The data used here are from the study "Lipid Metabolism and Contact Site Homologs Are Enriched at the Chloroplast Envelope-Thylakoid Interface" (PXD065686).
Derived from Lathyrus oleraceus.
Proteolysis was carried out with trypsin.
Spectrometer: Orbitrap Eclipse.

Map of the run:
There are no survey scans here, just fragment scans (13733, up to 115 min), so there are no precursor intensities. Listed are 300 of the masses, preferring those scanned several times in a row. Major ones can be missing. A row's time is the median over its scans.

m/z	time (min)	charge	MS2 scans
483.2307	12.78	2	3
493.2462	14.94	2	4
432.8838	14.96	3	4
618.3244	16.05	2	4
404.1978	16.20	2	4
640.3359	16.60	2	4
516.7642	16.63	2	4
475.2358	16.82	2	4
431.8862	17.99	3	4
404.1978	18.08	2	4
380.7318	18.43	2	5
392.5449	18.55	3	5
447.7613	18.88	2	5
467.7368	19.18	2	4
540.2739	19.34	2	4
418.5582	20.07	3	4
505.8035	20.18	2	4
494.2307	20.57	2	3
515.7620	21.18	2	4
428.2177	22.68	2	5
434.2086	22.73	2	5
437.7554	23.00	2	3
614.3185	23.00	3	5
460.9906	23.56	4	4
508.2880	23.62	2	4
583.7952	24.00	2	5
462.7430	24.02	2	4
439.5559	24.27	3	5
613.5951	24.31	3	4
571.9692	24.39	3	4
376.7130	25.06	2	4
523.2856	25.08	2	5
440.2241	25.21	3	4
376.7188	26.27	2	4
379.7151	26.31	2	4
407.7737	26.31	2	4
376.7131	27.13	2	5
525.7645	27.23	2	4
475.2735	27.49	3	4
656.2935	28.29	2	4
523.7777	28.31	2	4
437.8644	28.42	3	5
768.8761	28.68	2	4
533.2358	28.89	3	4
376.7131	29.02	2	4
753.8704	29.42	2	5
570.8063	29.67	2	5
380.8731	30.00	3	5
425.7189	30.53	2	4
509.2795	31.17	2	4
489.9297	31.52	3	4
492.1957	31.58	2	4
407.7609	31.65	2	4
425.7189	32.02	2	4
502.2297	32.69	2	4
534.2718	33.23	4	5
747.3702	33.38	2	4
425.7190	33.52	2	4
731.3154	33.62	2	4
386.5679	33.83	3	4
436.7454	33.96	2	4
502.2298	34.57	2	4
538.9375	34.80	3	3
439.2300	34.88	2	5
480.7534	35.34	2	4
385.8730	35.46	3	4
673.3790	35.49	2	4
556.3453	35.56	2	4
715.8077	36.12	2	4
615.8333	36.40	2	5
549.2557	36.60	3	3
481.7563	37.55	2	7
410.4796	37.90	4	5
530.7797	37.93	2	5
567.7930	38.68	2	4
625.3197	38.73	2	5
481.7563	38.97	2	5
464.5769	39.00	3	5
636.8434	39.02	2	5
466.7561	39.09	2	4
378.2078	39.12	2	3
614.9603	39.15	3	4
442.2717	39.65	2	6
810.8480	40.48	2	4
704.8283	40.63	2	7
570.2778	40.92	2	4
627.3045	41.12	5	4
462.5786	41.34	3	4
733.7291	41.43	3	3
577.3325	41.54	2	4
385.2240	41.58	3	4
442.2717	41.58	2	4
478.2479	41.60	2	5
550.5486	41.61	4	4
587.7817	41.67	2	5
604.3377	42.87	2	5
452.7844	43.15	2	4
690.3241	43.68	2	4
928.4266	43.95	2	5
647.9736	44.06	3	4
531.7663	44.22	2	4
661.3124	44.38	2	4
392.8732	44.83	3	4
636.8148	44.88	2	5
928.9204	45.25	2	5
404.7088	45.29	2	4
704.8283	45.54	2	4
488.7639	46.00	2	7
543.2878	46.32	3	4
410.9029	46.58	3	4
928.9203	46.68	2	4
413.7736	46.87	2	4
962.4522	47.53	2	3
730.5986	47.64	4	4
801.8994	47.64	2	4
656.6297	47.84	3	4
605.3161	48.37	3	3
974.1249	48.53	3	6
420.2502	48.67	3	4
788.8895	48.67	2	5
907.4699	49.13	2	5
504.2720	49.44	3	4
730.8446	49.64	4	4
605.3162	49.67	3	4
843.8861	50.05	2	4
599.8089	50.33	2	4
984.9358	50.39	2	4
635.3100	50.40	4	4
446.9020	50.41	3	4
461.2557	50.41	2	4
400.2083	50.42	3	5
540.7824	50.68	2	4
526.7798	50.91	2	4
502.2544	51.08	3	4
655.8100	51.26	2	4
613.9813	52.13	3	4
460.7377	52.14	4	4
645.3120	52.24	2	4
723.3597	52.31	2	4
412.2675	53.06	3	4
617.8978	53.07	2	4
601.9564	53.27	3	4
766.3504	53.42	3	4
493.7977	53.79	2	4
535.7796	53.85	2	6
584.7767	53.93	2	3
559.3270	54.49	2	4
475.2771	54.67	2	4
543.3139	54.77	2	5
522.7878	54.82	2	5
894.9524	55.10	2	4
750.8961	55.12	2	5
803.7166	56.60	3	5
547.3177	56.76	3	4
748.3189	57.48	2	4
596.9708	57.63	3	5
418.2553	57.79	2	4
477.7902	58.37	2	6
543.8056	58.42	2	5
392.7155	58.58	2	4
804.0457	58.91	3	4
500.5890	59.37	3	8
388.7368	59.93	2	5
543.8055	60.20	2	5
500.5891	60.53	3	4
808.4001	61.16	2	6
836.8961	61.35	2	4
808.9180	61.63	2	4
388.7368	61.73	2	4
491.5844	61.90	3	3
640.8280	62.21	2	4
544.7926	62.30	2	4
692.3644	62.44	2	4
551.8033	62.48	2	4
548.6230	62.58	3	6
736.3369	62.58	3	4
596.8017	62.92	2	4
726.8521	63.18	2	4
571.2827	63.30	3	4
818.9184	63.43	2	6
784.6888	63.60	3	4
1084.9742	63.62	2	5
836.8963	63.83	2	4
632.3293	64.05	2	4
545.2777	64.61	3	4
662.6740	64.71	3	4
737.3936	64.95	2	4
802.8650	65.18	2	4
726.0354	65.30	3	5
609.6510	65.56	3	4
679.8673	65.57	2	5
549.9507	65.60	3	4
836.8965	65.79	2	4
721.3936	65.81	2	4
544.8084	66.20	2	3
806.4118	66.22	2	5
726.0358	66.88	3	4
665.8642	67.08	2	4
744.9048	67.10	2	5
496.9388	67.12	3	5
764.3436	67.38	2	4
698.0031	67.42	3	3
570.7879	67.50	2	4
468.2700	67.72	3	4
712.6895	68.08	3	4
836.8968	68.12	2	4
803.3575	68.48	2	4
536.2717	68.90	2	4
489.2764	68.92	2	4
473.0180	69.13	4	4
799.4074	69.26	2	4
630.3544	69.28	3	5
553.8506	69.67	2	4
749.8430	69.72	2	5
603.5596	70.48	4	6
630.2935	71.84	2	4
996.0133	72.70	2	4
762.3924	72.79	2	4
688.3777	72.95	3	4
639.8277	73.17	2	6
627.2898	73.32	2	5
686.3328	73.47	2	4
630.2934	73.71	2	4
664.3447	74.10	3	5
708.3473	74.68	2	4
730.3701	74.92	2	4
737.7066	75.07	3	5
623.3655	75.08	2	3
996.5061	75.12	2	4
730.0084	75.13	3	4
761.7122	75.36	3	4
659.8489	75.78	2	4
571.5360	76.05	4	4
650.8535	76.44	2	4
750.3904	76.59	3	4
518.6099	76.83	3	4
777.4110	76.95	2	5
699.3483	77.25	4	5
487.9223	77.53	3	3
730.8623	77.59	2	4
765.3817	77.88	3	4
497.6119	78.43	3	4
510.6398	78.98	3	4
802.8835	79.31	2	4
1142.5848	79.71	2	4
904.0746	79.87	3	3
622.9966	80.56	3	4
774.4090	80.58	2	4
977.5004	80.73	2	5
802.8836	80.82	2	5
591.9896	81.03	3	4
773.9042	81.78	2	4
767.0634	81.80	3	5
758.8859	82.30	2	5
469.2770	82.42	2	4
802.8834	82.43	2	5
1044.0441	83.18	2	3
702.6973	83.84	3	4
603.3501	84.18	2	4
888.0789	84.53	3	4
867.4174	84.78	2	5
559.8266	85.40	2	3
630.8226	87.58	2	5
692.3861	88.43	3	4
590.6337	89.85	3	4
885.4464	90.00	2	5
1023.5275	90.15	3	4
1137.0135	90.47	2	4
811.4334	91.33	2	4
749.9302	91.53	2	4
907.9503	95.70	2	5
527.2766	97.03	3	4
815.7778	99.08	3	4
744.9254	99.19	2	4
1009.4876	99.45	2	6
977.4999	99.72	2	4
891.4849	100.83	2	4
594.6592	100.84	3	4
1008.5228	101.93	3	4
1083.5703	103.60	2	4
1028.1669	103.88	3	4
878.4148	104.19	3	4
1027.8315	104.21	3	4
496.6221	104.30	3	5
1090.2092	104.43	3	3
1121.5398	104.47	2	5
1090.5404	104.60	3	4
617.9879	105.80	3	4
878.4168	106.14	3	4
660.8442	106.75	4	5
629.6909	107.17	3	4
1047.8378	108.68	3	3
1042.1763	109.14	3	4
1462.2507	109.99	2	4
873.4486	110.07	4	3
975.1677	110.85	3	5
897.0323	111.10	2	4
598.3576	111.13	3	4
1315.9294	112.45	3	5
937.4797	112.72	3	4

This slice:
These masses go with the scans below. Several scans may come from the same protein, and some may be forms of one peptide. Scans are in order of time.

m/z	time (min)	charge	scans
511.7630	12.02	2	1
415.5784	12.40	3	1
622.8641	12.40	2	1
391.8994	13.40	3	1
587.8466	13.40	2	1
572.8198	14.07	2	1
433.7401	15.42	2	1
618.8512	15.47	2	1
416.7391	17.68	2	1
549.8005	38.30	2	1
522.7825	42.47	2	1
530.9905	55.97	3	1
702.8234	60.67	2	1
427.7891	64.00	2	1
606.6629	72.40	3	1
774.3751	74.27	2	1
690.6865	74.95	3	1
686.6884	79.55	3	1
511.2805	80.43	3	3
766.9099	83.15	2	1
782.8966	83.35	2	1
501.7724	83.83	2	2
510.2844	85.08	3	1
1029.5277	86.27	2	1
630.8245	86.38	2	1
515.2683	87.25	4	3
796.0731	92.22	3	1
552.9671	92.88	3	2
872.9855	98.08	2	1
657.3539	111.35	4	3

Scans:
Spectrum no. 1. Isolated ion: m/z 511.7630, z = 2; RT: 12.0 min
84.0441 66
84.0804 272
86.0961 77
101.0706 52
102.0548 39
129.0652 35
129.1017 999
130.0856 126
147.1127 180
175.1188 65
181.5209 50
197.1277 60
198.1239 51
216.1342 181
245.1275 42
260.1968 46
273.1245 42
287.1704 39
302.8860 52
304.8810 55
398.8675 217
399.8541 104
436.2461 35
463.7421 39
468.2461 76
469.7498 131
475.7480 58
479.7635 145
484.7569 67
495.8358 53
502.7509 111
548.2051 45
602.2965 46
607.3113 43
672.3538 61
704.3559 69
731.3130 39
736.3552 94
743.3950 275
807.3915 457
Labelled peaks: y1 +K (147.1127) | y2 +L (260.1968) | y5 +M(+15.99)EA (607.3113) | y6 +E (736.3552) | y7 +A (807.3915) | y8^2 +K (468.2461) | b2 +SK (216.1342) | b3 +A (287.1704) | y1-H2O (129.1017) | y1-NH3 (130.0856) | y6-CH4SO (672.3538) | y7-CH4SO (743.3950) | y8-CH4SO^2 (436.2461) | b2-H2O (198.1239) | b5-H2O^2 (273.1245) | p-CH4SO^2 (479.7635) | imm. E-H2O (84.0441) | imm. K-NH3 (84.0804) | imm. L/I (86.0961) | imm. E (102.0548)
Suggested sequence: SKAEM(+15.99)EALK - 0.99
From: AB hydrolase-1 domain-containing protein (KIW84_041668, A0A9D4X8V8)

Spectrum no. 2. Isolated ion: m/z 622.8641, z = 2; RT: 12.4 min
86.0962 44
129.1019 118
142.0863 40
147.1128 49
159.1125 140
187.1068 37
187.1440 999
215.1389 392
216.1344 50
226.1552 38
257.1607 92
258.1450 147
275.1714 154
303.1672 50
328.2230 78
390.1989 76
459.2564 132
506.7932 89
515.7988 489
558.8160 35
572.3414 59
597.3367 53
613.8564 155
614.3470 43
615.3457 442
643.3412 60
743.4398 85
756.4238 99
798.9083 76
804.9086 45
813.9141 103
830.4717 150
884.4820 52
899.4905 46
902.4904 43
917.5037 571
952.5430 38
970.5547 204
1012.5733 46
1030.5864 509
Labelled peaks: y1 +K (147.1128) | y2 +Q (275.1714) | y3 +D (390.1989) | y5 +PK (615.3457) | y6 +K (743.4398) | y7 +S (830.4717) | y8 +S (917.5037) | y8^2 (459.2564) | y9 +I (1030.5864) | y9^2 (515.7988) | y10^2 +I (572.3414) | b2 +TI (215.1389) | b3 +I (328.2230) | b9 (970.5547) | y1-H2O (129.1019) | y2-H2O (257.1607) | y2-NH3 (258.1450) | y5-H2O (597.3367) | y8-H2O (899.4905) | y9-H2O (1012.5733) | y9-H2O^2 (506.7932) | b9-H2O (952.5430) | a2 (187.1440) | p-H2O^2 (613.8564) | p-NH3^2 (614.3470) | internal SK (216.1344) | internal KP (226.1552) | internal SSK (303.1672) | imm. L/I (86.0962)
Suggested sequence: TIISSKPKDQK - 0.99
From: 16 kDa subunit of oxygen evolving system of photosystem II (psbQ, Q7Y1T5)

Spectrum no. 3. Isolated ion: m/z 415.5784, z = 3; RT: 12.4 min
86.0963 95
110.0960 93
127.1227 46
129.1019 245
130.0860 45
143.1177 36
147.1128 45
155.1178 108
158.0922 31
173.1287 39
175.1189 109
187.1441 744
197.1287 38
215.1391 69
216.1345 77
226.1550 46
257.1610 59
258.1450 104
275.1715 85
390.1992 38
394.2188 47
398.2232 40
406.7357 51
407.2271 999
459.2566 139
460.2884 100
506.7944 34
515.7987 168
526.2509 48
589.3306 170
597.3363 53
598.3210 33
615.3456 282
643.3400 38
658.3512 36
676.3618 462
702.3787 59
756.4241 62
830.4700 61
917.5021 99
Same neutral mass as scan 2, at another charge and at about the same time. Shared peaks include that scan's y1, y2, y3, y5, y7, y8, y8^2 and y9^2.
Labelled peaks: y1 +K (147.1128) | y2 +Q (275.1715) | y3 +D (390.1992) | y5 +PK (615.3456) | y7 +SK (830.4700) | y8 +S (917.5021) | y8^2 (459.2566) | y9^2 +I (515.7987) | b2 +TI (215.1391) | y1-H2O (129.1019) | y1-NH3 (130.0860) | y2-H2O (257.1610) | y2-NH3 (258.1450) | y5-H2O (597.3363) | y5-NH3 (598.3210) | y7-H2O^2 (406.7357) | y7-NH3^2 (407.2271) | y9-H2O^2 (506.7944) | b2-H2O (197.1287) | a2 (187.1441) | internal SK (216.1345) | internal KP (226.1550) | imm. L/I (86.0963)
Suggested sequence: TIISSKPKDQK - 0.99
From: 16 kDa subunit of oxygen evolving system of photosystem II (psbQ, Q7Y1T5)

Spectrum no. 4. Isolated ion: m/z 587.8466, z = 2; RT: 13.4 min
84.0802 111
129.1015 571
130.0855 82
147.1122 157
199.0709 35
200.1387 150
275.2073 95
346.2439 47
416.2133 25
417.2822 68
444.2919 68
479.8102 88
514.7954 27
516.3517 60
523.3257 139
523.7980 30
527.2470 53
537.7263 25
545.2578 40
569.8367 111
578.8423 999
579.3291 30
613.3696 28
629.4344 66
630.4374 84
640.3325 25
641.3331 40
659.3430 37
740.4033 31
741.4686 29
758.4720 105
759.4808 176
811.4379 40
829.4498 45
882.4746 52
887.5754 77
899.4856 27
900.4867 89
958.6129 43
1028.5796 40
Labelled peaks: y1 +K (147.1122) | y2 +K (275.2073) | y3 +A (346.2439) | y4 +A (417.2822) | y5 +V (516.3517) | y6 +I (629.4344) | y7 +E (758.4720) | b4 (416.2133) | b5 +E (545.2578) | b9 (899.4856) | y1-H2O (129.1015) | y1-NH3 (130.0855) | b2-H2O (199.0709) | b5-H2O (527.2470) | b6-H2O (640.3325) | internal AK (200.1387) | imm. K-NH3 (84.0802) | y6 iso1 (630.4374) | b6-H2O iso1 (641.3331) | y7 iso1 (759.4808) | b9 iso1 (900.4867)
Suggested sequence: ESAKEIVAAKK as its M+1 isotope - 0.99
From: 16 kDa subunit of oxygen evolving system of photosystem II (psbQ, Q7Y1T5)

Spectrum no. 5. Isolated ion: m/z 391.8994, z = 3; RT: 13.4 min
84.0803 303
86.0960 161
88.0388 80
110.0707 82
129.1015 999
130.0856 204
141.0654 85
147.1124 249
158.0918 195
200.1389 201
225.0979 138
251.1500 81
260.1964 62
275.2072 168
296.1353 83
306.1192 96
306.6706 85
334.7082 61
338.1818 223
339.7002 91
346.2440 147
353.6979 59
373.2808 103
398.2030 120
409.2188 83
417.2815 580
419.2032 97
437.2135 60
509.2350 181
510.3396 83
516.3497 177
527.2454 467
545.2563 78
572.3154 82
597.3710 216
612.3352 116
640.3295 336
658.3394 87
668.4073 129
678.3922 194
Labelled peaks: y1 +K (147.1124) | y2 +K (275.2072) | y3 +A (346.2440) | y4 +A (417.2815) | y5 +V (516.3497) | b5 (545.2563) | b6 +I (658.3394) | y1-H2O (129.1015) | y1-NH3 (130.0856) | b4-H2O (398.2030) | b5-H2O (527.2454) | b6-H2O (640.3295) | imm. K-NH3 (84.0803) | imm. L/I (86.0960)
Suggested sequence: ESAKEIVAAKK - 0.99
From: 16 kDa subunit of oxygen evolving system of photosystem II (psbQ, Q7Y1T5)
Likely co-fragmented peptide: NASHLLK (2+), giving y2 (260.1964) | y3 (373.2808) | y4 (510.3396) | y5 (597.3710) | y6 (668.4073)

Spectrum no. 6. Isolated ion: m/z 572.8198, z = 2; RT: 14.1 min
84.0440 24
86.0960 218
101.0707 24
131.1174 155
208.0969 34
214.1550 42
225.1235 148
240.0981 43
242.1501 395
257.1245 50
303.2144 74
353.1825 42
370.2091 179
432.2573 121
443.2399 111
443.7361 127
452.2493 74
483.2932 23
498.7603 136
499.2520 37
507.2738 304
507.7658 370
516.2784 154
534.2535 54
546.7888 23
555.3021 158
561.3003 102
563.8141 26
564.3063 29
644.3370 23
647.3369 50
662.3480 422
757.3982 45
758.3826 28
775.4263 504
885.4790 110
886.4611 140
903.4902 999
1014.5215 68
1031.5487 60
Labelled peaks: y2 +RK (303.2144) | y3 +E (432.2573) | y4 +E (561.3003) | y5 +T (662.3480) | y6 +L (775.4263) | y7 +Q (903.4902) | y7^2 (452.2493) | y8 +Q (1031.5487) | y8^2 (516.2784) | b2 +IQ (242.1501) | b3 +Q (370.2091) | b4 +L (483.2932) | y5-H2O (644.3370) | y7-H2O (885.4790) | y7-NH3 (886.4611) | y7-H2O^2 (443.2399) | y7-NH3^2 (443.7361) | y8-NH3 (1014.5215) | y8-H2O^2 (507.2738) | y8-NH3^2 (507.7658) | b2-NH3 (225.1235) | b3-NH3 (353.1825) | a2 (214.1550) | p-H2O^2 (563.8141) | p-NH3^2 (564.3063) | internal QQ (257.1245) | imm. E-H2O (84.0440) | imm. L/I (86.0960) | imm. Q (101.0707)
Suggested sequence: IQQLTEERK - 0.99
From: Uncharacterized protein (KIW84_030090, A0A9D5AYX4)

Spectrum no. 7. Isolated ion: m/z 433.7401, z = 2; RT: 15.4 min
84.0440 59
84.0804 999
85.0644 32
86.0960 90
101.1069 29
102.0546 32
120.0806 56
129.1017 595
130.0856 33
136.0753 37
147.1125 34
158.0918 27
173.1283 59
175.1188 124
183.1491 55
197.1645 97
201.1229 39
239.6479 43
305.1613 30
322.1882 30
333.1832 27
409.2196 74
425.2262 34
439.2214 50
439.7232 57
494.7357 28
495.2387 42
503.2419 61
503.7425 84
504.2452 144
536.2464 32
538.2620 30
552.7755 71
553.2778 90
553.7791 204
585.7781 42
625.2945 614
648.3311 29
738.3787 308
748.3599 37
Labelled peaks: y1 +R (175.1188) | y2 +F (322.1882) | y3 +S (409.2196) | y4 +E (538.2620) | y5 +S (625.2945) | y6 +I (738.3787) | y1-NH3 (158.0918) | y2-NH3 (305.1613) | a1 (101.1069) | p-NH3^2 (425.2262) | imm. E-H2O (84.0440) | imm. K-NH3 (84.0804) | imm. L/I (86.0960) | imm. E (102.0546) | imm. F (120.0806)
Suggested sequence: KISESFR - 0.99
From: PsbP domain-containing protein 4 (KIW84_052493, A0A9D4WMT5)

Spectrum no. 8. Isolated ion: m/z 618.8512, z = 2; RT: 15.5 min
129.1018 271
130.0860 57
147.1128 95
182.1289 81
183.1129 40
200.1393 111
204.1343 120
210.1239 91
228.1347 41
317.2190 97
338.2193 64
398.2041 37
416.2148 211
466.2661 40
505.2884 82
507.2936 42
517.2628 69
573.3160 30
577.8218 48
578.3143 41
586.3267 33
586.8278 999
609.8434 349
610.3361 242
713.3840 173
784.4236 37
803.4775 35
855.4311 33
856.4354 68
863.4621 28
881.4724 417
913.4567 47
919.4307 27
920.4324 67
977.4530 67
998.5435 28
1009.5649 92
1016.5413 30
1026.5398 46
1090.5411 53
Labelled peaks: y1 +K (147.1128) | y2 +G (204.1343) | y4 +PD (416.2148) | y5 +T (517.2628) | y7 +PV (713.3840) | y8 +A (784.4236) | y9 +P (881.4724) | y10 +K (1009.5649) | y10^2 (505.2884) | b2 +QV (228.1347) | y1-H2O (129.1018) | y1-NH3 (130.0860) | y4-H2O (398.2041) | y9-H2O (863.4621) | b2-H2O (210.1239) | b3-H2O (338.2193) | b5-NH3 (507.2936) | b8-H2O (803.4775) | b10-NH3 (1016.5413) | a2 (200.1393) | p-H2O^2 (609.8434) | p-NH3^2 (610.3361) | internal PAPVT (466.2661)
Suggested sequence: QVKPAPVTPDGK - 0.99
From: Uncharacterized protein (KIW84_030090, A0A9D5AYX4)

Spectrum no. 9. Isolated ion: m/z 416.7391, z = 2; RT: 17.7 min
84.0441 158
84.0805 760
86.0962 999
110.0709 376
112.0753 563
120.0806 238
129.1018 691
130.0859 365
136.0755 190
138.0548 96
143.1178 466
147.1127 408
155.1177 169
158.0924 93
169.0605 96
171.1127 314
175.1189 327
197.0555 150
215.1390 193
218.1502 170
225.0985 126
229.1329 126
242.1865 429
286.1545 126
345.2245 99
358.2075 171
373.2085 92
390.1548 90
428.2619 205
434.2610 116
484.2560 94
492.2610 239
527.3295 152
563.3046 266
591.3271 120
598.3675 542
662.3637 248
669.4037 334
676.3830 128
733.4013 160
Labelled peaks: y1 +R (175.1189) | y3 +VA (345.2245) | y4 +M(+15.99) (492.2610) | y5 +V (591.3271) | y6 +A (662.3637) | y7 +A (733.4013) | b2 +VA (171.1127) | y1-NH3 (158.0924) | y4-CH4SO (428.2619) | y5-CH4SO (527.3295) | y6-CH4SO (598.3675) | y7-CH4SO (669.4037) | a2 (143.1178)
Suggested sequence: VAAVM(+15.99)VAR - 0.99
From: Beta-carotene isomerase D27-like C-terminal domain-containing protein (KIW84_064394, A0A9D4WCL2)

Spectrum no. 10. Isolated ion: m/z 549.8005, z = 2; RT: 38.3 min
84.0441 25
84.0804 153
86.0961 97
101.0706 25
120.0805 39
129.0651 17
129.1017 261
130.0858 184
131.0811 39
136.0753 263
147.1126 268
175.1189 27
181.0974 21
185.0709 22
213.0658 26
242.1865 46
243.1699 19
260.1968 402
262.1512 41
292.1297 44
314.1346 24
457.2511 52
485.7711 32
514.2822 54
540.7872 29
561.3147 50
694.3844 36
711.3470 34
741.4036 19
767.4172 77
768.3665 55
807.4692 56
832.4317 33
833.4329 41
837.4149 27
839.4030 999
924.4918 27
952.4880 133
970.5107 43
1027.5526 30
Labelled peaks: y1 +K (147.1126) | y2 +L (260.1968) | y5 +RYD (694.3844) | y6 +L (807.4692) | y7^2 +Y (485.7711) | y8 +G (1027.5526) | y8^2 (514.2822) | b2 +AG (129.0651) | b3 +Y (292.1297) | b5 +LR (561.3147) | b7 +YD (839.4030) | b8 +L (952.4880) | y1-H2O (129.1017) | y1-NH3 (130.0858) | y2-H2O (242.1865) | y2-NH3 (243.1699) | a2 (101.0706) | a8 (924.4918) | imm. K-NH3 (84.0804) | imm. L/I (86.0961) | imm. Y (136.0753)
Suggested sequence: AGYLRYDLK - 0.99
From: 16 kDa subunit of oxygen evolving system of photosystem II (psbQ, Q7Y1T5)

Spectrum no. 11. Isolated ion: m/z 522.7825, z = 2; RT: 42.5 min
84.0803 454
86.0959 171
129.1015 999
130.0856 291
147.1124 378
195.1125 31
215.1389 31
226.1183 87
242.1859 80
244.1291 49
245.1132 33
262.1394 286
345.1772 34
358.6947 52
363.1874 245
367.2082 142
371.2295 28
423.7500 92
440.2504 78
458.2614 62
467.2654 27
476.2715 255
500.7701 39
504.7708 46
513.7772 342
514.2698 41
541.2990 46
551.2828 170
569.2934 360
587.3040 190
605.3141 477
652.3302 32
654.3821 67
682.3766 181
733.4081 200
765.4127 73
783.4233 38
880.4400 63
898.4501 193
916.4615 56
Labelled peaks: y1 +K (147.1124) | y2 +D (262.1394) | y3 +T (363.1874) | y4 +L (476.2715) | y5 +E (605.3141) | y6 +K (733.4081) | y6^2 (367.2082) | y7^2 +L (423.7500) | y8^2 +S (467.2654) | b4 (440.2504) | b5 +E (569.2934) | b6 +L (682.3766) | b7 +T (783.4233) | b8 +D (898.4501) | y1-H2O (129.1015) | y1-NH3 (130.0856) | y2-H2O (244.1291) | y2-NH3 (245.1132) | y3-H2O (345.1772) | y4-H2O (458.2614) | y5-H2O (587.3040) | y6-NH3^2 (358.6947) | b5-H2O (551.2828) | b7-H2O (765.4127) | b8-H2O (880.4400) | a5 (541.2990) | a6 (654.3821) | p-H2O^2 (513.7772) | p-NH3^2 (514.2698) | internal LT (215.1389) | internal LK (242.1859) | internal LKE (371.2295) | imm. K-NH3 (84.0803) | imm. L/I (86.0959)
Suggested sequence: (-17.03)-QSLKELTDK - 0.99
From: 16 kDa subunit of oxygen evolving system of photosystem II (psbQ, Q7Y1T5)

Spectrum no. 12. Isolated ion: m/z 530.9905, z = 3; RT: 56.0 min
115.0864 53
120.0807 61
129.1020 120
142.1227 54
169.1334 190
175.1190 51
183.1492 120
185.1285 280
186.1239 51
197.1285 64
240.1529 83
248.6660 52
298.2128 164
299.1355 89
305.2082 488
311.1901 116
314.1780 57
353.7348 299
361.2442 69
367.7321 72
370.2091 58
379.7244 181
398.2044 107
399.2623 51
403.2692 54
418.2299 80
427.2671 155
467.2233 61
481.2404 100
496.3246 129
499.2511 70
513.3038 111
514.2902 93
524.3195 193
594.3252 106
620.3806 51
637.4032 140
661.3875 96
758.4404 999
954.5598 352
Labelled peaks: y3 +TIK (361.2442) | y6 +SNV (661.3875) | y7 +P (758.4404) | y7^2 (379.7244) | y9 +PV (954.5598) | b4 (427.2671) | b5 +P (524.3195) | b6 +I (637.4032) | b7^2 +P (367.7321) | y1-H2O (129.1020) | b6-NH3 (620.3806) | a5 (496.3246) | internal PV-CO (169.1334) | internal GK (186.1239) | internal PV (197.1285) | internal PSN (299.1355) | internal VPSN (398.2044) | internal PSNVT (499.2511) | internal PVPSNV (594.3252)
Suggested sequence: IGKQPIPVPSNVTIK - 0.99
From: Large ribosomal subunit protein uL6c (KIW84_012907, A0A9D5GXB0)

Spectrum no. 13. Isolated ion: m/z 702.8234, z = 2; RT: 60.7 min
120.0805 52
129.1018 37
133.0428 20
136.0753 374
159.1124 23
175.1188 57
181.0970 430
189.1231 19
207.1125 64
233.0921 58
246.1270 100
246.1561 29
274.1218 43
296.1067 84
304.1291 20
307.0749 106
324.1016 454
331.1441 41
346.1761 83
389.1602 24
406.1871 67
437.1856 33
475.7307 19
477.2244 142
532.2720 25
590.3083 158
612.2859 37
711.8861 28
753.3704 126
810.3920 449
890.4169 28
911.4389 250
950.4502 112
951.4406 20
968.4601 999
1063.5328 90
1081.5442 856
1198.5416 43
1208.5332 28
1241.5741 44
Labelled peaks: y1 +R (175.1188) | y2 +A (246.1561) | y3 +C(+57.02) (406.1871) | y4 +A (477.2244) | y5 +L (590.3083) | y6 +Y (753.3704) | y7 +G (810.3920) | y8 +T (911.4389) | y9 +G (968.4601) | y10 +L (1081.5442) | y11 +C(+57.02) (1241.5741) | b2 +YC(+57.02) (324.1016) | b3 +L (437.1856) | y3-NH3 (389.1602) | y9-H2O (950.4502) | y9-NH3 (951.4406) | y9-H2O^2 (475.7307) | y10-H2O (1063.5328) | y10-H2O^2 (532.2720) | y11-H2O^2 (612.2859) | a2 (296.1067) | internal C(+57.02)L-CO (246.1270) | internal C(+57.02)L (274.1218) | internal C(+57.02)LG (331.1441) | imm. C(cam) (133.0428) | imm. Y (136.0753)
Suggested sequence: YC(+57.02)LGTGYLAC(+57.02)AR - 0.99
From: Uncharacterized protein (KIW84_062253, A0A9D4W6E0)

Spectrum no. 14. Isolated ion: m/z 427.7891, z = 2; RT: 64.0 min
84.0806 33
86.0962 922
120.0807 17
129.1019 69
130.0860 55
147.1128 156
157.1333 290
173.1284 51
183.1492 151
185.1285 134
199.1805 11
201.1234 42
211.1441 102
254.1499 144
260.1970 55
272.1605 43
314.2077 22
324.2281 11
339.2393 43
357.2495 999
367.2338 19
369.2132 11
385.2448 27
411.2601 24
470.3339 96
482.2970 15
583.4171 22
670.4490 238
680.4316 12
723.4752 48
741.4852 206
Labelled peaks: y1 +K (147.1128) | y2 +I (260.1970) | y3 +P (357.2495) | y4 +I (470.3339) | y5 +L (583.4171) | y6 +S (670.4490) | y7 +A (741.4852) | b2 +IA (185.1285) | b3 +S (272.1605) | b4 +L (385.2448) | y1-H2O (129.1019) | y1-NH3 (130.0860) | y3-H2O (339.2393) | y7-H2O (723.4752) | b3-H2O (254.1499) | b4-H2O (367.2338) | a2 (157.1333) | internal SL-CO (173.1284) | internal IP-CO (183.1492) | internal SL (201.1234) | internal IP (211.1441) | internal SLI (314.2077) | internal LIP (324.2281) | internal SLIP (411.2601) | imm. K-NH3 (84.0806) | imm. L/I (86.0962)
Suggested sequence: IASLIPIK - 0.99
From: Plastid-lipid-associated protein 4 (KIW84_015813, A0A9D5BRU3)

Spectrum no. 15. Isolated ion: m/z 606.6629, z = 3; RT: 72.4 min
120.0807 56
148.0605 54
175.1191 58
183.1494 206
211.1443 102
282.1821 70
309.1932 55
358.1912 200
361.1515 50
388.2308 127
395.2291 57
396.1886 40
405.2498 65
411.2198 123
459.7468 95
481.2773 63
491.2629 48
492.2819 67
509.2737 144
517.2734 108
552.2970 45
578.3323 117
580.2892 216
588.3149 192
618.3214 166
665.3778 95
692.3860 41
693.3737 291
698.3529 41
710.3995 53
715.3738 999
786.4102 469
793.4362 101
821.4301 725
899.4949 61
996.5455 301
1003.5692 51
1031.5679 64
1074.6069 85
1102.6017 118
Labelled peaks: y1 +R (175.1191) | y4 +AAA (388.2308) | y5 +E (517.2734) | y6 +T (618.3214) | y7 +P (715.3738) | y7^2 (358.1912) | y8 +A (786.4102) | y9 +L (899.4949) | y10 +P (996.5455) | b4 (580.2892) | b5 +I (693.3737) | b6 +Q (821.4301) | b6^2 (411.2198) | b7^2 +P (459.7468) | b8 +L (1031.5679) | b9 +A (1102.6017) | y7-NH3 (698.3529) | a4 (552.2970) | a5 (665.3778) | a6 (793.4362) | a8 (1003.5692) | a9 (1074.6069) | internal PL-CO (183.1494) | internal PL (211.1443) | internal PLA (282.1821) | imm. F (120.0807)
Suggested sequence: ERFFIQPLAPTEAAAR as its M+1 isotope - 0.99
From: 16 kDa subunit of oxygen evolving system of photosystem II (psbQ, Q7Y1T5)

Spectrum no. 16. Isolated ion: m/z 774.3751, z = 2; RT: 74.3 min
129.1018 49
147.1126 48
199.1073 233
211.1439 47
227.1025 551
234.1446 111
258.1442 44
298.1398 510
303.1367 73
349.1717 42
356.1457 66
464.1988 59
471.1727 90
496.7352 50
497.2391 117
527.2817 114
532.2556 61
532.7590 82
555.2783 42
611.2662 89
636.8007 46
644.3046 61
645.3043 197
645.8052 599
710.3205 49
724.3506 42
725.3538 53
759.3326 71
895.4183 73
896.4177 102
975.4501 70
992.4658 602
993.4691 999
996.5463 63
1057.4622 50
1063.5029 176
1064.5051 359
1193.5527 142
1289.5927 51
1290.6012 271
Labelled peaks: no assignments
Suggested sequence: none found
A peptide near this m/z would explain some peaks: SGLPEAPGNLFDDSK (2+), giving y1 (147.1126) | y2 (234.1446) | b3 (258.1442) | y3 (349.1717) | y4 (464.1988) | b6 (555.2783) | y5 (611.2662) | y6 (724.3506) | y8 (895.4183) | y9 (992.4658) | y10 (1063.5029) | y12 (1289.5927)

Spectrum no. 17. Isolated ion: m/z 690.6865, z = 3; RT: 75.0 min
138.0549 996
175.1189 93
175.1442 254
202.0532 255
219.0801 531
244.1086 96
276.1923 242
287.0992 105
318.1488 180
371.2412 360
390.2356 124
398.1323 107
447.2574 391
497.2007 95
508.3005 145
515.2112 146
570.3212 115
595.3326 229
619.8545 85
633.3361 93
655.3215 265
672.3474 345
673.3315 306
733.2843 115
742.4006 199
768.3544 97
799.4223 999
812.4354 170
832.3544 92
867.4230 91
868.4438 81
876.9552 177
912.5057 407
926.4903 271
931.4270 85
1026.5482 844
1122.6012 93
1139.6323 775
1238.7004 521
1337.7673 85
Labelled peaks: y1 +R (175.1189) | y3 +PV (371.2412) | y4 +H (508.3005) | y5 +S (595.3326) | y6 +F (742.4006) | y7 +G (799.4223) | y8 +L (912.5057) | y9 +N (1026.5482) | y10 +L (1139.6323) | y10^2 (570.3212) | y11 +V (1238.7004) | y11^2 (619.8545) | y12 +V (1337.7673) | y15^2 +GND (812.4354) | y16^2 +E (876.9552) | y17^2 +V (926.4903) | b2 +AM(+15.99) (219.0801) | b3 +V (318.1488) | b7 (733.2843) | b8 +V (832.3544) | b9 +V (931.4270) | y10-NH3 (1122.6012) | y16-NH3^2 (868.4438) | b8-CH4SO (768.3544) | b9-CH4SO (867.4230) | internal GND (287.0992)
Suggested sequence: AM(+15.99)VEGNDVVLNLGFSHPVR - 0.99
From: Large ribosomal subunit protein uL6c (KIW84_012907, A0A9D5GXB0)

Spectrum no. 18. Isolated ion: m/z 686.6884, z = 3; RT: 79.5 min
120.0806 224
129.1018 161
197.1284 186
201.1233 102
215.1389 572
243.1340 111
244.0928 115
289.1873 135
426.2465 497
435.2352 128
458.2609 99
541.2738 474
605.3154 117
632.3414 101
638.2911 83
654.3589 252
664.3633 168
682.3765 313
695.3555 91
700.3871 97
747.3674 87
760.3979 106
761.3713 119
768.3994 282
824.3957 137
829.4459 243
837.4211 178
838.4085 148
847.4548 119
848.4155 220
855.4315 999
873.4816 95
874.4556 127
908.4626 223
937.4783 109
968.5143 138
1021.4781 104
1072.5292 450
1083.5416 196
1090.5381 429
Labelled peaks: y3 +AAK (289.1873) | y4 +H (426.2465) | y5 +D (541.2738) | y6 +L (654.3589) | y7 +N (768.3994) | y8 +S (855.4315) | y9 +I (968.5143) | y10 +D (1083.5416) | y16^2 (908.4626) | b2 +EL (243.1340) | b6 (700.3871) | b7 +F (847.4548) | b9 +QD (1090.5381) | y1-H2O (129.1018) | y2-NH3 (201.1233) | y8-H2O (837.4211) | y8-NH3 (838.4085) | b6-H2O (682.3765) | b7-H2O (829.4459) | b9-H2O (1072.5292) | a2 (215.1389) | internal QD (244.0928) | internal LTDK (458.2609) | imm. F (120.0806)
Suggested sequence: ELTDKLFQDISNLDHAAK - 0.99
From: 16 kDa subunit of oxygen evolving system of photosystem II (psbQ, Q7Y1T5)
Likely co-fragmented peptide: GRPYEASLM(+15.99)VLELM(+15.99)PYR (3+), giving y3 (435.2352) | y5 (695.3555) | y6 (824.3957) | y7 (937.4783) | b9 (1021.4781)

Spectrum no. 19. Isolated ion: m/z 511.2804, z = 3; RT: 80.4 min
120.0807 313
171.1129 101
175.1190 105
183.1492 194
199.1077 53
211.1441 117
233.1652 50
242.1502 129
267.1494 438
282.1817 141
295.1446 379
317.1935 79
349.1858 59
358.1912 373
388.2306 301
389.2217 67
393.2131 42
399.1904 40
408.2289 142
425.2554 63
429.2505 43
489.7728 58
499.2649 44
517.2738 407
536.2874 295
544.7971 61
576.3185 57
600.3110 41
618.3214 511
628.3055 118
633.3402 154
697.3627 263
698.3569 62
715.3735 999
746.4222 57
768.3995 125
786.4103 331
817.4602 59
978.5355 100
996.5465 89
Labelled peaks: y1 +R (175.1190) | y3 +AA (317.1935) | y4 +A (388.2306) | y5 +E (517.2738) | y6 +T (618.3214) | y7 +P (715.3735) | y7^2 (358.1912) | y8 +A (786.4103) | y10 +PL (996.5465) | b2 +FF (295.1446) | b3 +I (408.2289) | b4 +Q (536.2874) | b5 +P (633.3402) | b6 +L (746.4222) | b7 +A (817.4602) | y5-H2O (499.2649) | y6-H2O (600.3110) | y7-H2O (697.3627) | y7-H2O^2 (349.1858) | y8-H2O (768.3995) | y10-H2O (978.5355) | y10-H2O^2 (489.7728) | a2 (267.1494) | internal PT-CO (171.1129) | internal PL-CO (183.1492) | internal PT (199.1077) | internal PL (211.1441) | internal IQ (242.1502) | internal PLA (282.1817) | internal FIQ (389.2217) | internal APTE (399.1904) | imm. F (120.0807)
Suggested sequence: FFIQPLAPTEAAAR - 0.99
From: 16 kDa subunit of oxygen evolving system of photosystem II (psbQ, Q7Y1T5)

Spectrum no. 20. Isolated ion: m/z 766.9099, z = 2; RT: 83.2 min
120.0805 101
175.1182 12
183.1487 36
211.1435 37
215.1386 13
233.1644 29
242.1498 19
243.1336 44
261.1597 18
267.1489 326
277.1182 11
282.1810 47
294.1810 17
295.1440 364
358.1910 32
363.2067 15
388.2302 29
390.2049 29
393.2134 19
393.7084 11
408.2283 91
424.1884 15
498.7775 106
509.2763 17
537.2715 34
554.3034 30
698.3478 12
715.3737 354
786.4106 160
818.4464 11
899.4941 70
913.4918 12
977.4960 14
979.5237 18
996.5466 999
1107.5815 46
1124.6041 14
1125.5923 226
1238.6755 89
Relative to scan 19, this peptide measures about 0.99 Da heavier. Shared peaks include that scan's b2, b3, y1, y4, y7, y7^2, y8 and y10. Shifted by that mass: scan 19's b4 to 537.2715, b7 to 818.4464.
Labelled peaks: y1 +R (175.1182) | y4 +AAA (388.2302) | y7 +PTE (715.3737) | y7^2 (358.1910) | y8 +A (786.4106) | y8^2 (393.7084) | y9 +L (899.4941) | y10 +P (996.5466) | y10^2 (498.7775) | y11 +Q(+0.98) (1125.5923) | y12 +I (1238.6755) | b2 +FF (295.1440) | b3 +I (408.2283) | b4 +Q(+0.98) (537.2715) | b7 +PLA (818.4464) | y7-NH3 (698.3478) | y10-NH3 (979.5237) | y11-H2O (1107.5815) | a2 (267.1489) | a4 (509.2763) | internal PL-CO (183.1487) | internal PL (211.1435) | internal IQ(+0.98)-CO (215.1386) | internal FI-CO (233.1644) | internal IQ(+0.98) (243.1336) | internal FI (261.1597) | internal PLA (282.1810) | internal FIQ(+0.98) (390.2049) | imm. F (120.0805)
Suggested sequence: FFIQ(+0.98)PLAPTEAAAR - 0.99
From: 16 kDa subunit of oxygen evolving system of photosystem II (psbQ, Q7Y1T5)

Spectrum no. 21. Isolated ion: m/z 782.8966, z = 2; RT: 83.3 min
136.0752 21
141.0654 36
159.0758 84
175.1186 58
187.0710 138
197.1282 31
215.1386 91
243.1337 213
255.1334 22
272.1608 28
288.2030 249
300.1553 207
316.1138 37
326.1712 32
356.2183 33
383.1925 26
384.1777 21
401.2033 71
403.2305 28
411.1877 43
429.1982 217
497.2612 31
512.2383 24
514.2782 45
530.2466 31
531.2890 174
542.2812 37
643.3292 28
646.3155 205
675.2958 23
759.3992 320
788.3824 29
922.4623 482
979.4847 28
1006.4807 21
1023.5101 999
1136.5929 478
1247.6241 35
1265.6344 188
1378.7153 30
Labelled peaks: y1 +R (175.1186) | y2 +L (288.2030) | y3 +D (403.2305) | y4 +Q (531.2890) | y5 +D (646.3155) | y6 +L (759.3992) | y7 +Y (922.4623) | y8 +T (1023.5101) | y9 +I (1136.5929) | y10 +E (1265.6344) | y11 +L (1378.7153) | b2 +GE (187.0710) | b3 +L (300.1553) | b4 +E (429.1982) | b5 +I (542.2812) | b6 +T (643.3292) | y8-NH3 (1006.4807) | y10-H2O (1247.6241) | b4-H2O (411.1877) | b7-H2O (788.3824) | a2 (159.0758) | a3 (272.1608) | a4 (401.2033) | internal IT-H2O (197.1282) | internal IT (215.1386) | internal EL (243.1337) | internal LEI (356.2183) | imm. Y (136.0752)
Suggested sequence: GELEITYLDQDLR - 0.99
From: Plastid-lipid-associated protein 4 (KIW84_015813, A0A9D5BRU3)

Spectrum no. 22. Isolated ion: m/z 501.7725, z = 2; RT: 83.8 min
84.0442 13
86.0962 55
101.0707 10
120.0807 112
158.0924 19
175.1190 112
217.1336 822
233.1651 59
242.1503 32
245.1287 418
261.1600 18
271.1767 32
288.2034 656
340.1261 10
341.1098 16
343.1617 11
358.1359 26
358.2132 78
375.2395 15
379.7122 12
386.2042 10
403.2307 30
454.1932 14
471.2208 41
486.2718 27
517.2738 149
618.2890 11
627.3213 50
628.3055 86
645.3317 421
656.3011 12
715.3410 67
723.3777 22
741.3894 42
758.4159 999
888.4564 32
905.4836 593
Labelled peaks: y1 +R (175.1190) | y2 +L (288.2034) | y3 +D (403.2307) | y4 +N (517.2738) | y5 +Q (645.3317) | y6 +L (758.4159) | y6^2 (379.7122) | y7 +F (905.4836) | b2 +PF (245.1287) | b3 +L (358.2132) | b4 +Q (486.2718) | b6 +ND (715.3410) | y1-NH3 (158.0924) | y2-NH3 (271.1767) | y3-NH3 (386.2042) | y5-H2O (627.3213) | y5-NH3 (628.3055) | y6-NH3 (741.3894) | y7-NH3 (888.4564) | a2 (217.1336) | internal FL-CO (233.1651) | internal LQ (242.1503) | internal FL (261.1600) | internal NDL (343.1617) | internal QND (358.1359) | internal LQND (471.2208) | imm. Q-NH3 (84.0442) | imm. L/I (86.0962) | imm. Q (101.0707) | imm. F (120.0807)
Suggested sequence: PFLQNDLR - 0.99
From: 16 kDa subunit of oxygen evolving system of photosystem II (psbQ, Q7Y1T5)

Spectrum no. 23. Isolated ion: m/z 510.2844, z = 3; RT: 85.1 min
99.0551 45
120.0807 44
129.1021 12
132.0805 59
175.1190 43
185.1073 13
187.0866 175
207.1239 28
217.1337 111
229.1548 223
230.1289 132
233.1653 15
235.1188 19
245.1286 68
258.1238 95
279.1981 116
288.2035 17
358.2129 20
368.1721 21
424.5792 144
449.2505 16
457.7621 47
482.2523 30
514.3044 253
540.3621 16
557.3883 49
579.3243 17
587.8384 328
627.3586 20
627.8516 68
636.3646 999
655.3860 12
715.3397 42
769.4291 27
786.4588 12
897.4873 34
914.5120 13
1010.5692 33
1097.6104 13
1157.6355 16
Labelled peaks: y1 +R (175.1190) | y2 +L (288.2035) | y4 +LR (557.3883) | y4^2 (279.1981) | y6 +ND (786.4588) | y7 +Q (914.5120) | y7^2 (457.7621) | y8^2 +L (514.3044) | y9^2 +F (587.8384) | y10^2 +P (636.3646) | y10^3 (424.5792) | b2 +AW (258.1238) | y4-NH3 (540.3621) | y5-NH3 (655.3860) | y6-NH3 (769.4291) | y7-NH3 (897.4873) | y7-NH3^2 (449.2505) | y8-NH3 (1010.5692) | y9-NH3 (1157.6355) | y9-NH3^2 (579.3243) | y10-H2O^2 (627.3586) | y10-NH3^2 (627.8516) | a2 (230.1289) | internal PF-CO (217.1337) | internal PF (245.1286) | internal PFL (358.2129) | internal PFLQND (715.3397) | imm. F (120.0807)
Suggested sequence: AWPFLQNDLRLR - 0.99
From: 16 kDa subunit of oxygen evolving system of photosystem II (psbQ, Q7Y1T5)

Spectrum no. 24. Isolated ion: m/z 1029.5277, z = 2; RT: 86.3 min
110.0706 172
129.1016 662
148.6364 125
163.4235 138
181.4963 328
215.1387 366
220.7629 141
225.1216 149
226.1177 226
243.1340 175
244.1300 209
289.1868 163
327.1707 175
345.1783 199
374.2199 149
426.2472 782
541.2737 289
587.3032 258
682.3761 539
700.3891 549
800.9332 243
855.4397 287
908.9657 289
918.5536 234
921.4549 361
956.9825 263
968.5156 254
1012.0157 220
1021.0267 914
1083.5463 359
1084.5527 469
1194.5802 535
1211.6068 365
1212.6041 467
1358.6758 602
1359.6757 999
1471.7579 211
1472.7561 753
The same neutral mass as scan 18, in a different charge state, but 7 min later. The peaks in common include that scan's b2, b6, y3, y4, y5, y8, y9 and y10.
Labelled peaks: y3 +AAK (289.1868) | y4 +H (426.2472) | y5 +D (541.2737) | y8 +SNL (855.4397) | y9 +I (968.5156) | y10 +D (1083.5463) | y11 +Q (1211.6068) | y12 +F (1358.6758) | y13 +L (1471.7579) | b2 +EL (243.1340) | b5 +TDK (587.3032) | b6 +L (700.3891) | y1-H2O (129.1016) | y11-NH3 (1194.5802) | b2-H2O (225.1216) | b6-H2O (682.3761) | a2 (215.1387) | p-NH3^2 (1021.0267) | internal DK (244.1300) | internal TDK (345.1783) | imm. H (110.0706) | y10 iso1 (1084.5527) | y11 iso1 (1212.6041) | y12 iso1 (1359.6757)
Suggested sequence: ELTDKLFQDISNLDHAAK - 0.99
From: 16 kDa subunit of oxygen evolving system of photosystem II (psbQ, Q7Y1T5)

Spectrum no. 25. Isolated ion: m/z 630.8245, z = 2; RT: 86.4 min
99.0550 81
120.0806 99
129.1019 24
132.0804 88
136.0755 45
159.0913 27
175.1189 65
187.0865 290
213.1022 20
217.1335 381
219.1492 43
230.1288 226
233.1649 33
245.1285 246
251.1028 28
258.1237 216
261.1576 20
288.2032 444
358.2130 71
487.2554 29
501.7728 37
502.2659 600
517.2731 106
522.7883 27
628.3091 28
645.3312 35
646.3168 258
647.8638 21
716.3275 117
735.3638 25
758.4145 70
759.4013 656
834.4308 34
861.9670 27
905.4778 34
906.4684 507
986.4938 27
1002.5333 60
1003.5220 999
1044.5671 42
Relative to scan 22, the neutral mass is about 258.10 Da heavier. Recurring here: scan 22's y1, y2 and y4.
Labelled peaks: y1 +R (175.1189) | y2 +L (288.2032) | y4 +ND (517.2731) | y5 +Q(+0.98) (646.3168) | y6 +L (759.4013) | y7 +F (906.4684) | y8 +P (1003.5220) | y8^2 (502.2659) | b2 +AW (258.1237) | y5-H2O (628.3091) | y8-NH3 (986.4938) | a2 (230.1288) | internal PF-CO (217.1335) | internal FL-CO (233.1649) | internal PF (245.1285) | internal FL (261.1576) | internal PFL (358.2130) | internal PFLQ(+0.98) (487.2554) | internal PFLQ(+0.98)ND (716.3275) | imm. F (120.0806) | imm. W (159.0913)
Suggested sequence: AWPFLQ(+0.98)NDLR - 0.98
From: 16 kDa subunit of oxygen evolving system of photosystem II (psbQ, Q7Y1T5)

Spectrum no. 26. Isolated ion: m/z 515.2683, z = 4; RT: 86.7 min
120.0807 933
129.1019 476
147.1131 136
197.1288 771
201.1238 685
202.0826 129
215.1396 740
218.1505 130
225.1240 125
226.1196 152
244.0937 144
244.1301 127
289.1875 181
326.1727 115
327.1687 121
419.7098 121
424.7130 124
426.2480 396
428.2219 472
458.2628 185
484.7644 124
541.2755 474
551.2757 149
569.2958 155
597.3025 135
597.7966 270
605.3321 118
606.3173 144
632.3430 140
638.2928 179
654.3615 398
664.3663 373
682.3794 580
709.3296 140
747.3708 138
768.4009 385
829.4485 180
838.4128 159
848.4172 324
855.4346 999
Same neutral mass as scan 18, in a different charge state, but 7 min later. The peaks in common include that scan's y3, y4, y5, y6, y7 and y8.
Labelled peaks: y1 +K (147.1131) | y2 +A (218.1505) | y3 +A (289.1875) | y4 +H (426.2480) | y5 +D (541.2755) | y6 +L (654.3615) | y7 +N (768.4009) | y8 +S (855.4346) | y8^2 (428.2219) | y9^2 +I (484.7644) | y1-H2O (129.1019) | y2-NH3 (201.1238) | y8-NH3 (838.4128) | y8-NH3^2 (419.7098) | y11-H2O^2 (597.3025) | y11-NH3^2 (597.7966) | b2-H2O (225.1240) | b3-H2O (326.1727) | b5-H2O (569.2958) | b6-H2O (682.3794) | b7-H2O (829.4485) | a2 (215.1396) | internal SN (202.0826) | internal QD (244.0937) | internal DK (244.1301) | internal LTDK (458.2628) | imm. F (120.0807)
Suggested sequence: ELTDKLFQDISNLDHAAK - 0.99
From: 16 kDa subunit of oxygen evolving system of photosystem II (psbQ, Q7Y1T5)

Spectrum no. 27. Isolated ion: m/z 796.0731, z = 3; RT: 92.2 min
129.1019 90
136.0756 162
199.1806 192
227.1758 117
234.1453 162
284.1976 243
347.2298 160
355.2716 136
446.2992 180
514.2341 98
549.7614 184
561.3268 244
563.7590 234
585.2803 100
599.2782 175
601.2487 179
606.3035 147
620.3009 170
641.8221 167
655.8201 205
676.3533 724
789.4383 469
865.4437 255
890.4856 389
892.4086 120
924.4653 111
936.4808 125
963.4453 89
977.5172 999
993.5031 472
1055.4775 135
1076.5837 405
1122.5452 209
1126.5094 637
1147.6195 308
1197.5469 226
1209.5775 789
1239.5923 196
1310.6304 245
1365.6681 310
Labelled peaks: y2 +SK (234.1453) | y3 +L (347.2298) | y4 +V (446.2992) | y5 +D (561.3268) | y6 +N(+0.98) (676.3533) | y7 +L (789.4383) | y8 +T (890.4856) | y9 +S (977.5172) | y10 +V (1076.5837) | y11 +A (1147.6195) | b6 (601.2487) | b8 +KY (892.4086) | b9 +Y (1055.4775) | b10 +A (1126.5094) | b10^2 (563.7590) | b11 +I (1239.5923) | b11^2 (620.3009) | b12 +A (1310.6304) | b12^2 (655.8201) | y1-H2O (129.1019) | internal IAV (284.1976) | imm. Y (136.0756)
Suggested sequence: SPSEAEKYYAIAVSTLN(+0.98)DVLSK - 0.99
From: 16 kDa subunit of oxygen evolving system of photosystem II (psbQ, Q7Y1T5)

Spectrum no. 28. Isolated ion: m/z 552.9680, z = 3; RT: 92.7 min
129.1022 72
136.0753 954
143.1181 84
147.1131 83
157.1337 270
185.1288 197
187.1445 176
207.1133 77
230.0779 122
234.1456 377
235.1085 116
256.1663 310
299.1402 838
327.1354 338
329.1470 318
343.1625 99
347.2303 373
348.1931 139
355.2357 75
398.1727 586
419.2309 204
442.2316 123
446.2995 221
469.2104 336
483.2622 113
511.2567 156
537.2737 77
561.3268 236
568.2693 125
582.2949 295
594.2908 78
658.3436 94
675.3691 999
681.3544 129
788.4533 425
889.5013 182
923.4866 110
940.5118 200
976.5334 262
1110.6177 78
Compared with scan 27, this peptide measures about 729.32 Da lighter. Recurring here: that scan's y2, y3, y4 and y5.
Labelled peaks: y1 +K (147.1131) | y2 +S (234.1456) | y3 +L (347.2303) | y4 +V (446.2995) | y5 +D (561.3268) | y6 +N (675.3691) | y7 +L (788.4533) | y8 +T (889.5013) | y9 +S (976.5334) | b2 +YY (327.1354) | b3 +A (398.1727) | b4 +I (511.2567) | b5 +A (582.2949) | y1-H2O (129.1022) | y6-NH3 (658.3436) | a2 (299.1402) | a4 (483.2622) | internal AI-CO (157.1337) | internal AI (185.1288) | internal YA-CO (207.1133) | internal ND (230.0779) | internal YA (235.1085) | internal AIA (256.1663) | internal NDV (329.1470) | internal LND (343.1625) | internal YAI (348.1931) | internal AIAV (355.2357) | internal YAIA (419.2309) | internal LNDV (442.2316) | imm. Y (136.0753)
Suggested sequence: YYAIAVSTLNDVLSK - 0.99
From: 16 kDa subunit of oxygen evolving system of photosystem II (psbQ, Q7Y1T5)

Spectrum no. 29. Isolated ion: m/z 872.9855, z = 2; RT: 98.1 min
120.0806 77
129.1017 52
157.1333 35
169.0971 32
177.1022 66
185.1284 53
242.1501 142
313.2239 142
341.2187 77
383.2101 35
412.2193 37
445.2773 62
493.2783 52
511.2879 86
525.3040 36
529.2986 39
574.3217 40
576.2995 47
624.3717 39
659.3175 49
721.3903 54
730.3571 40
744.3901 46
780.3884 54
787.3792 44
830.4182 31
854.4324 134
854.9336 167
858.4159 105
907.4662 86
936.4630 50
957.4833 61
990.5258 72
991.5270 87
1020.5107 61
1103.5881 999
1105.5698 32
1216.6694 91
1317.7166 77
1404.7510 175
Labelled peaks: y5 (445.2773) | y6 +E (574.3217) | y7 +F (721.3903) | y8 +W (907.4662) | y10 +PV (1103.5881) | y11 +I (1216.6694) | y12 +T (1317.7166) | y13 +S (1404.7510) | b2 +LA (185.1284) | b3 +G (242.1501) | b4 +V (341.2187) | b6 +ST (529.2986) | y1-H2O (129.1017) | b6-H2O (511.2879) | b7-H2O (624.3717) | a2 (157.1333) | a4 (313.2239) | internal PVW (383.2101) | internal PVWFE (659.3175) | internal PVWFEA (730.3571) | imm. F (120.0806)
Suggested sequence: LAGVSTIPVWFEAGAVK - 0.99
From: Chlorophyll a-b binding protein, chloroplastic (KIW84_051475, A0A9D5AG01)

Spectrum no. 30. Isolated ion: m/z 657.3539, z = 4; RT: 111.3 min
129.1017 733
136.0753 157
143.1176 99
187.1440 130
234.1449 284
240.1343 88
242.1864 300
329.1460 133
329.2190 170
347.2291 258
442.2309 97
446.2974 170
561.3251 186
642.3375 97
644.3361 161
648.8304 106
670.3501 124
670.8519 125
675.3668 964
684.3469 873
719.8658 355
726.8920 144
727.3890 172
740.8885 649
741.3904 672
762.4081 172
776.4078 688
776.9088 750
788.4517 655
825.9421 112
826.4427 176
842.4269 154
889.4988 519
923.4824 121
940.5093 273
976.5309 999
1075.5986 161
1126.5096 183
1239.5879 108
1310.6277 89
Against scan 28, this peptide measures about 969.50 Da heavier. Recurring here: scan 28's y2, y3, y4, y5, y6, y7, y8 and y9.
Labelled peaks: y2 +SK (234.1449) | y3 +L (347.2291) | y4 +V (446.2974) | y5 +D (561.3251) | y6 +N (675.3668) | y7 +L (788.4517) | y8 +T (889.4988) | y9 +S (976.5309) | y10 +V (1075.5986) | b2 +IK (242.1864) | b3 +S (329.2190) | b8 (842.4269) | b11^2 +KYY (648.8304) | b12^2 +A (684.3469) | b13^2 +I (740.8885) | b14^2 +A (776.4078) | b15^2 +V (825.9421) | y1-H2O (129.1017) | internal NDV (329.1460) | internal LNDV (442.2309) | imm. Y (136.0753) | b13^2 iso1 (741.3904) | b14^2 iso1 (776.9088) | b15^2 iso1 (826.4427)
Suggested sequence: IKSPSEAEKYYAIAVSTLNDVLSK - 0.99
From: 16 kDa subunit of oxygen evolving system of photosystem II (psbQ, Q7Y1T5)

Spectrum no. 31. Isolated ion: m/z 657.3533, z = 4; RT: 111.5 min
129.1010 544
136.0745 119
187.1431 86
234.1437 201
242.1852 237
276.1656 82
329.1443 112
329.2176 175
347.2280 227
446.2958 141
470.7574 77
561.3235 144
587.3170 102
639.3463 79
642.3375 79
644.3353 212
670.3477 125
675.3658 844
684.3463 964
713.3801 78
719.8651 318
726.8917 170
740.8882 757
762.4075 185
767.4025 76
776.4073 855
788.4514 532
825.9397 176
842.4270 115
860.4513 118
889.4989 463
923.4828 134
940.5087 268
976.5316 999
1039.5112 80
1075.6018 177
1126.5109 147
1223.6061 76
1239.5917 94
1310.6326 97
Same precursor as scan 30 and at about the same time. The peaks in common include that scan's y3, y4, y5, y6, y7, y8, y9 and y10.
Labelled peaks: y2 +SK (234.1437) | y3 +L (347.2280) | y4 +V (446.2958) | y5 +D (561.3235) | y6 +N (675.3658) | y7 +L (788.4514) | y8 +T (889.4989) | y9 +S (976.5316) | y10 +V (1075.6018) | b2 +IK (242.1852) | b3 +S (329.2176) | b6 +PSE (642.3375) | b7 +A (713.3801) | b8 +E (842.4270) | b12^2 (684.3463) | b13^2 +I (740.8882) | b14^2 +A (776.4073) | b15^2 +V (825.9397) | y1-H2O (129.1010) | b14-H2O^2 (767.4025) | b16-H2O^2 (860.4513) | internal NDV (329.1443) | imm. Y (136.0745)
Suggested sequence: IKSPSEAEKYYAIAVSTLNDVLSK - 0.99
From: 16 kDa subunit of oxygen evolving system of photosystem II (psbQ, Q7Y1T5)

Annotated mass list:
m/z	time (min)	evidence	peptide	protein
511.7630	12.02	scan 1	SKAEM(+15.99)EALK	AB hydrolase-1 domain-containing protein (A0A9D4X8V8)
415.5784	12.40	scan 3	TIISSKPKDQK	psbQ
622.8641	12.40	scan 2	TIISSKPKDQK	psbQ
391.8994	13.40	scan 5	ESAKEIVAAKK	psbQ
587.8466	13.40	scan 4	ESAKEIVAAKK as its M+1 isotope	psbQ
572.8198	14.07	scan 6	IQQLTEERK	Uncharacterized protein (A0A9D5AYX4)
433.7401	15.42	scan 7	KISESFR	PsbP domain-containing protein 4 (A0A9D4WMT5)
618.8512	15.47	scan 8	QVKPAPVTPDGK	Uncharacterized protein (A0A9D5AYX4)
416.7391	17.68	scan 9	VAAVM(+15.99)VAR	Beta-carotene isomerase D27-like C-terminal domain-containing protein (A0A9D4WCL2)
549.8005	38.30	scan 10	AGYLRYDLK	psbQ
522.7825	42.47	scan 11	(-17.03)-QSLKELTDK	psbQ
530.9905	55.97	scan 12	IGKQPIPVPSNVTIK	Large ribosomal subunit protein uL6c (A0A9D5GXB0)
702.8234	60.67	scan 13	YC(+57.02)LGTGYLAC(+57.02)AR	Uncharacterized protein (A0A9D4W6E0)
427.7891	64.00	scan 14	IASLIPIK	Plastid-lipid-associated protein 4 (A0A9D5BRU3)
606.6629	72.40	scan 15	ERFFIQPLAPTEAAAR as its M+1 isotope	psbQ
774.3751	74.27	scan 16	unknown	-
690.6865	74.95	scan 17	AM(+15.99)VEGNDVVLNLGFSHPVR	Large ribosomal subunit protein uL6c (A0A9D5GXB0)
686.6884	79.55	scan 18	ELTDKLFQDISNLDHAAK	psbQ
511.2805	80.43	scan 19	FFIQPLAPTEAAAR	psbQ
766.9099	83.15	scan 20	FFIQ(+0.98)PLAPTEAAAR	psbQ
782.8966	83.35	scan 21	GELEITYLDQDLR	Plastid-lipid-associated protein 4 (A0A9D5BRU3)
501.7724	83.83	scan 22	PFLQNDLR	psbQ
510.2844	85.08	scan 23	AWPFLQNDLRLR	psbQ
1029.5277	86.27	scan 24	ELTDKLFQDISNLDHAAK	psbQ
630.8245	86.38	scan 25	AWPFLQ(+0.98)NDLR	psbQ
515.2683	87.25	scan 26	ELTDKLFQDISNLDHAAK	psbQ
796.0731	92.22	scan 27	SPSEAEKYYAIAVSTLN(+0.98)DVLSK	psbQ
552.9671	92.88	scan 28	YYAIAVSTLNDVLSK	psbQ
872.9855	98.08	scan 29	LAGVSTIPVWFEAGAVK	Chlorophyll a-b binding protein, chloroplastic (A0A9D5AG01)
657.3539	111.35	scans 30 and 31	IKSPSEAEKYYAIAVSTLNDVLSK	psbQ

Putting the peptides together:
- Scans 2, 3, 4, 5, 10, 11, 15, 18, 19, 20, 22, 23, 24, 25, 26, 27, 28, 30 and 31: 13 peptides of 16 kDa subunit of oxygen evolving system of photosystem II (psbQ, Q7Y1T5). These scans cover residues 121-136, 139-149 and 155-232 of its 234 residues.
- Scans 6 and 8: 2 peptides of Uncharacterized protein (KIW84_030090, A0A9D5AYX4). These scans cover residues 162-173 and 187-195 of its 304 residues.
- Scans 12 and 17: 2 peptides of Large ribosomal subunit protein uL6c (KIW84_012907, A0A9D5GXB0). These scans cover residues 70-84 and 163-181 of its 247 residues.
- Scans 14 and 21: 2 peptides of Plastid-lipid-associated protein 4 (KIW84_015813, A0A9D5BRU3). These scans cover residues 216-223 and 230-242 of its 265 residues.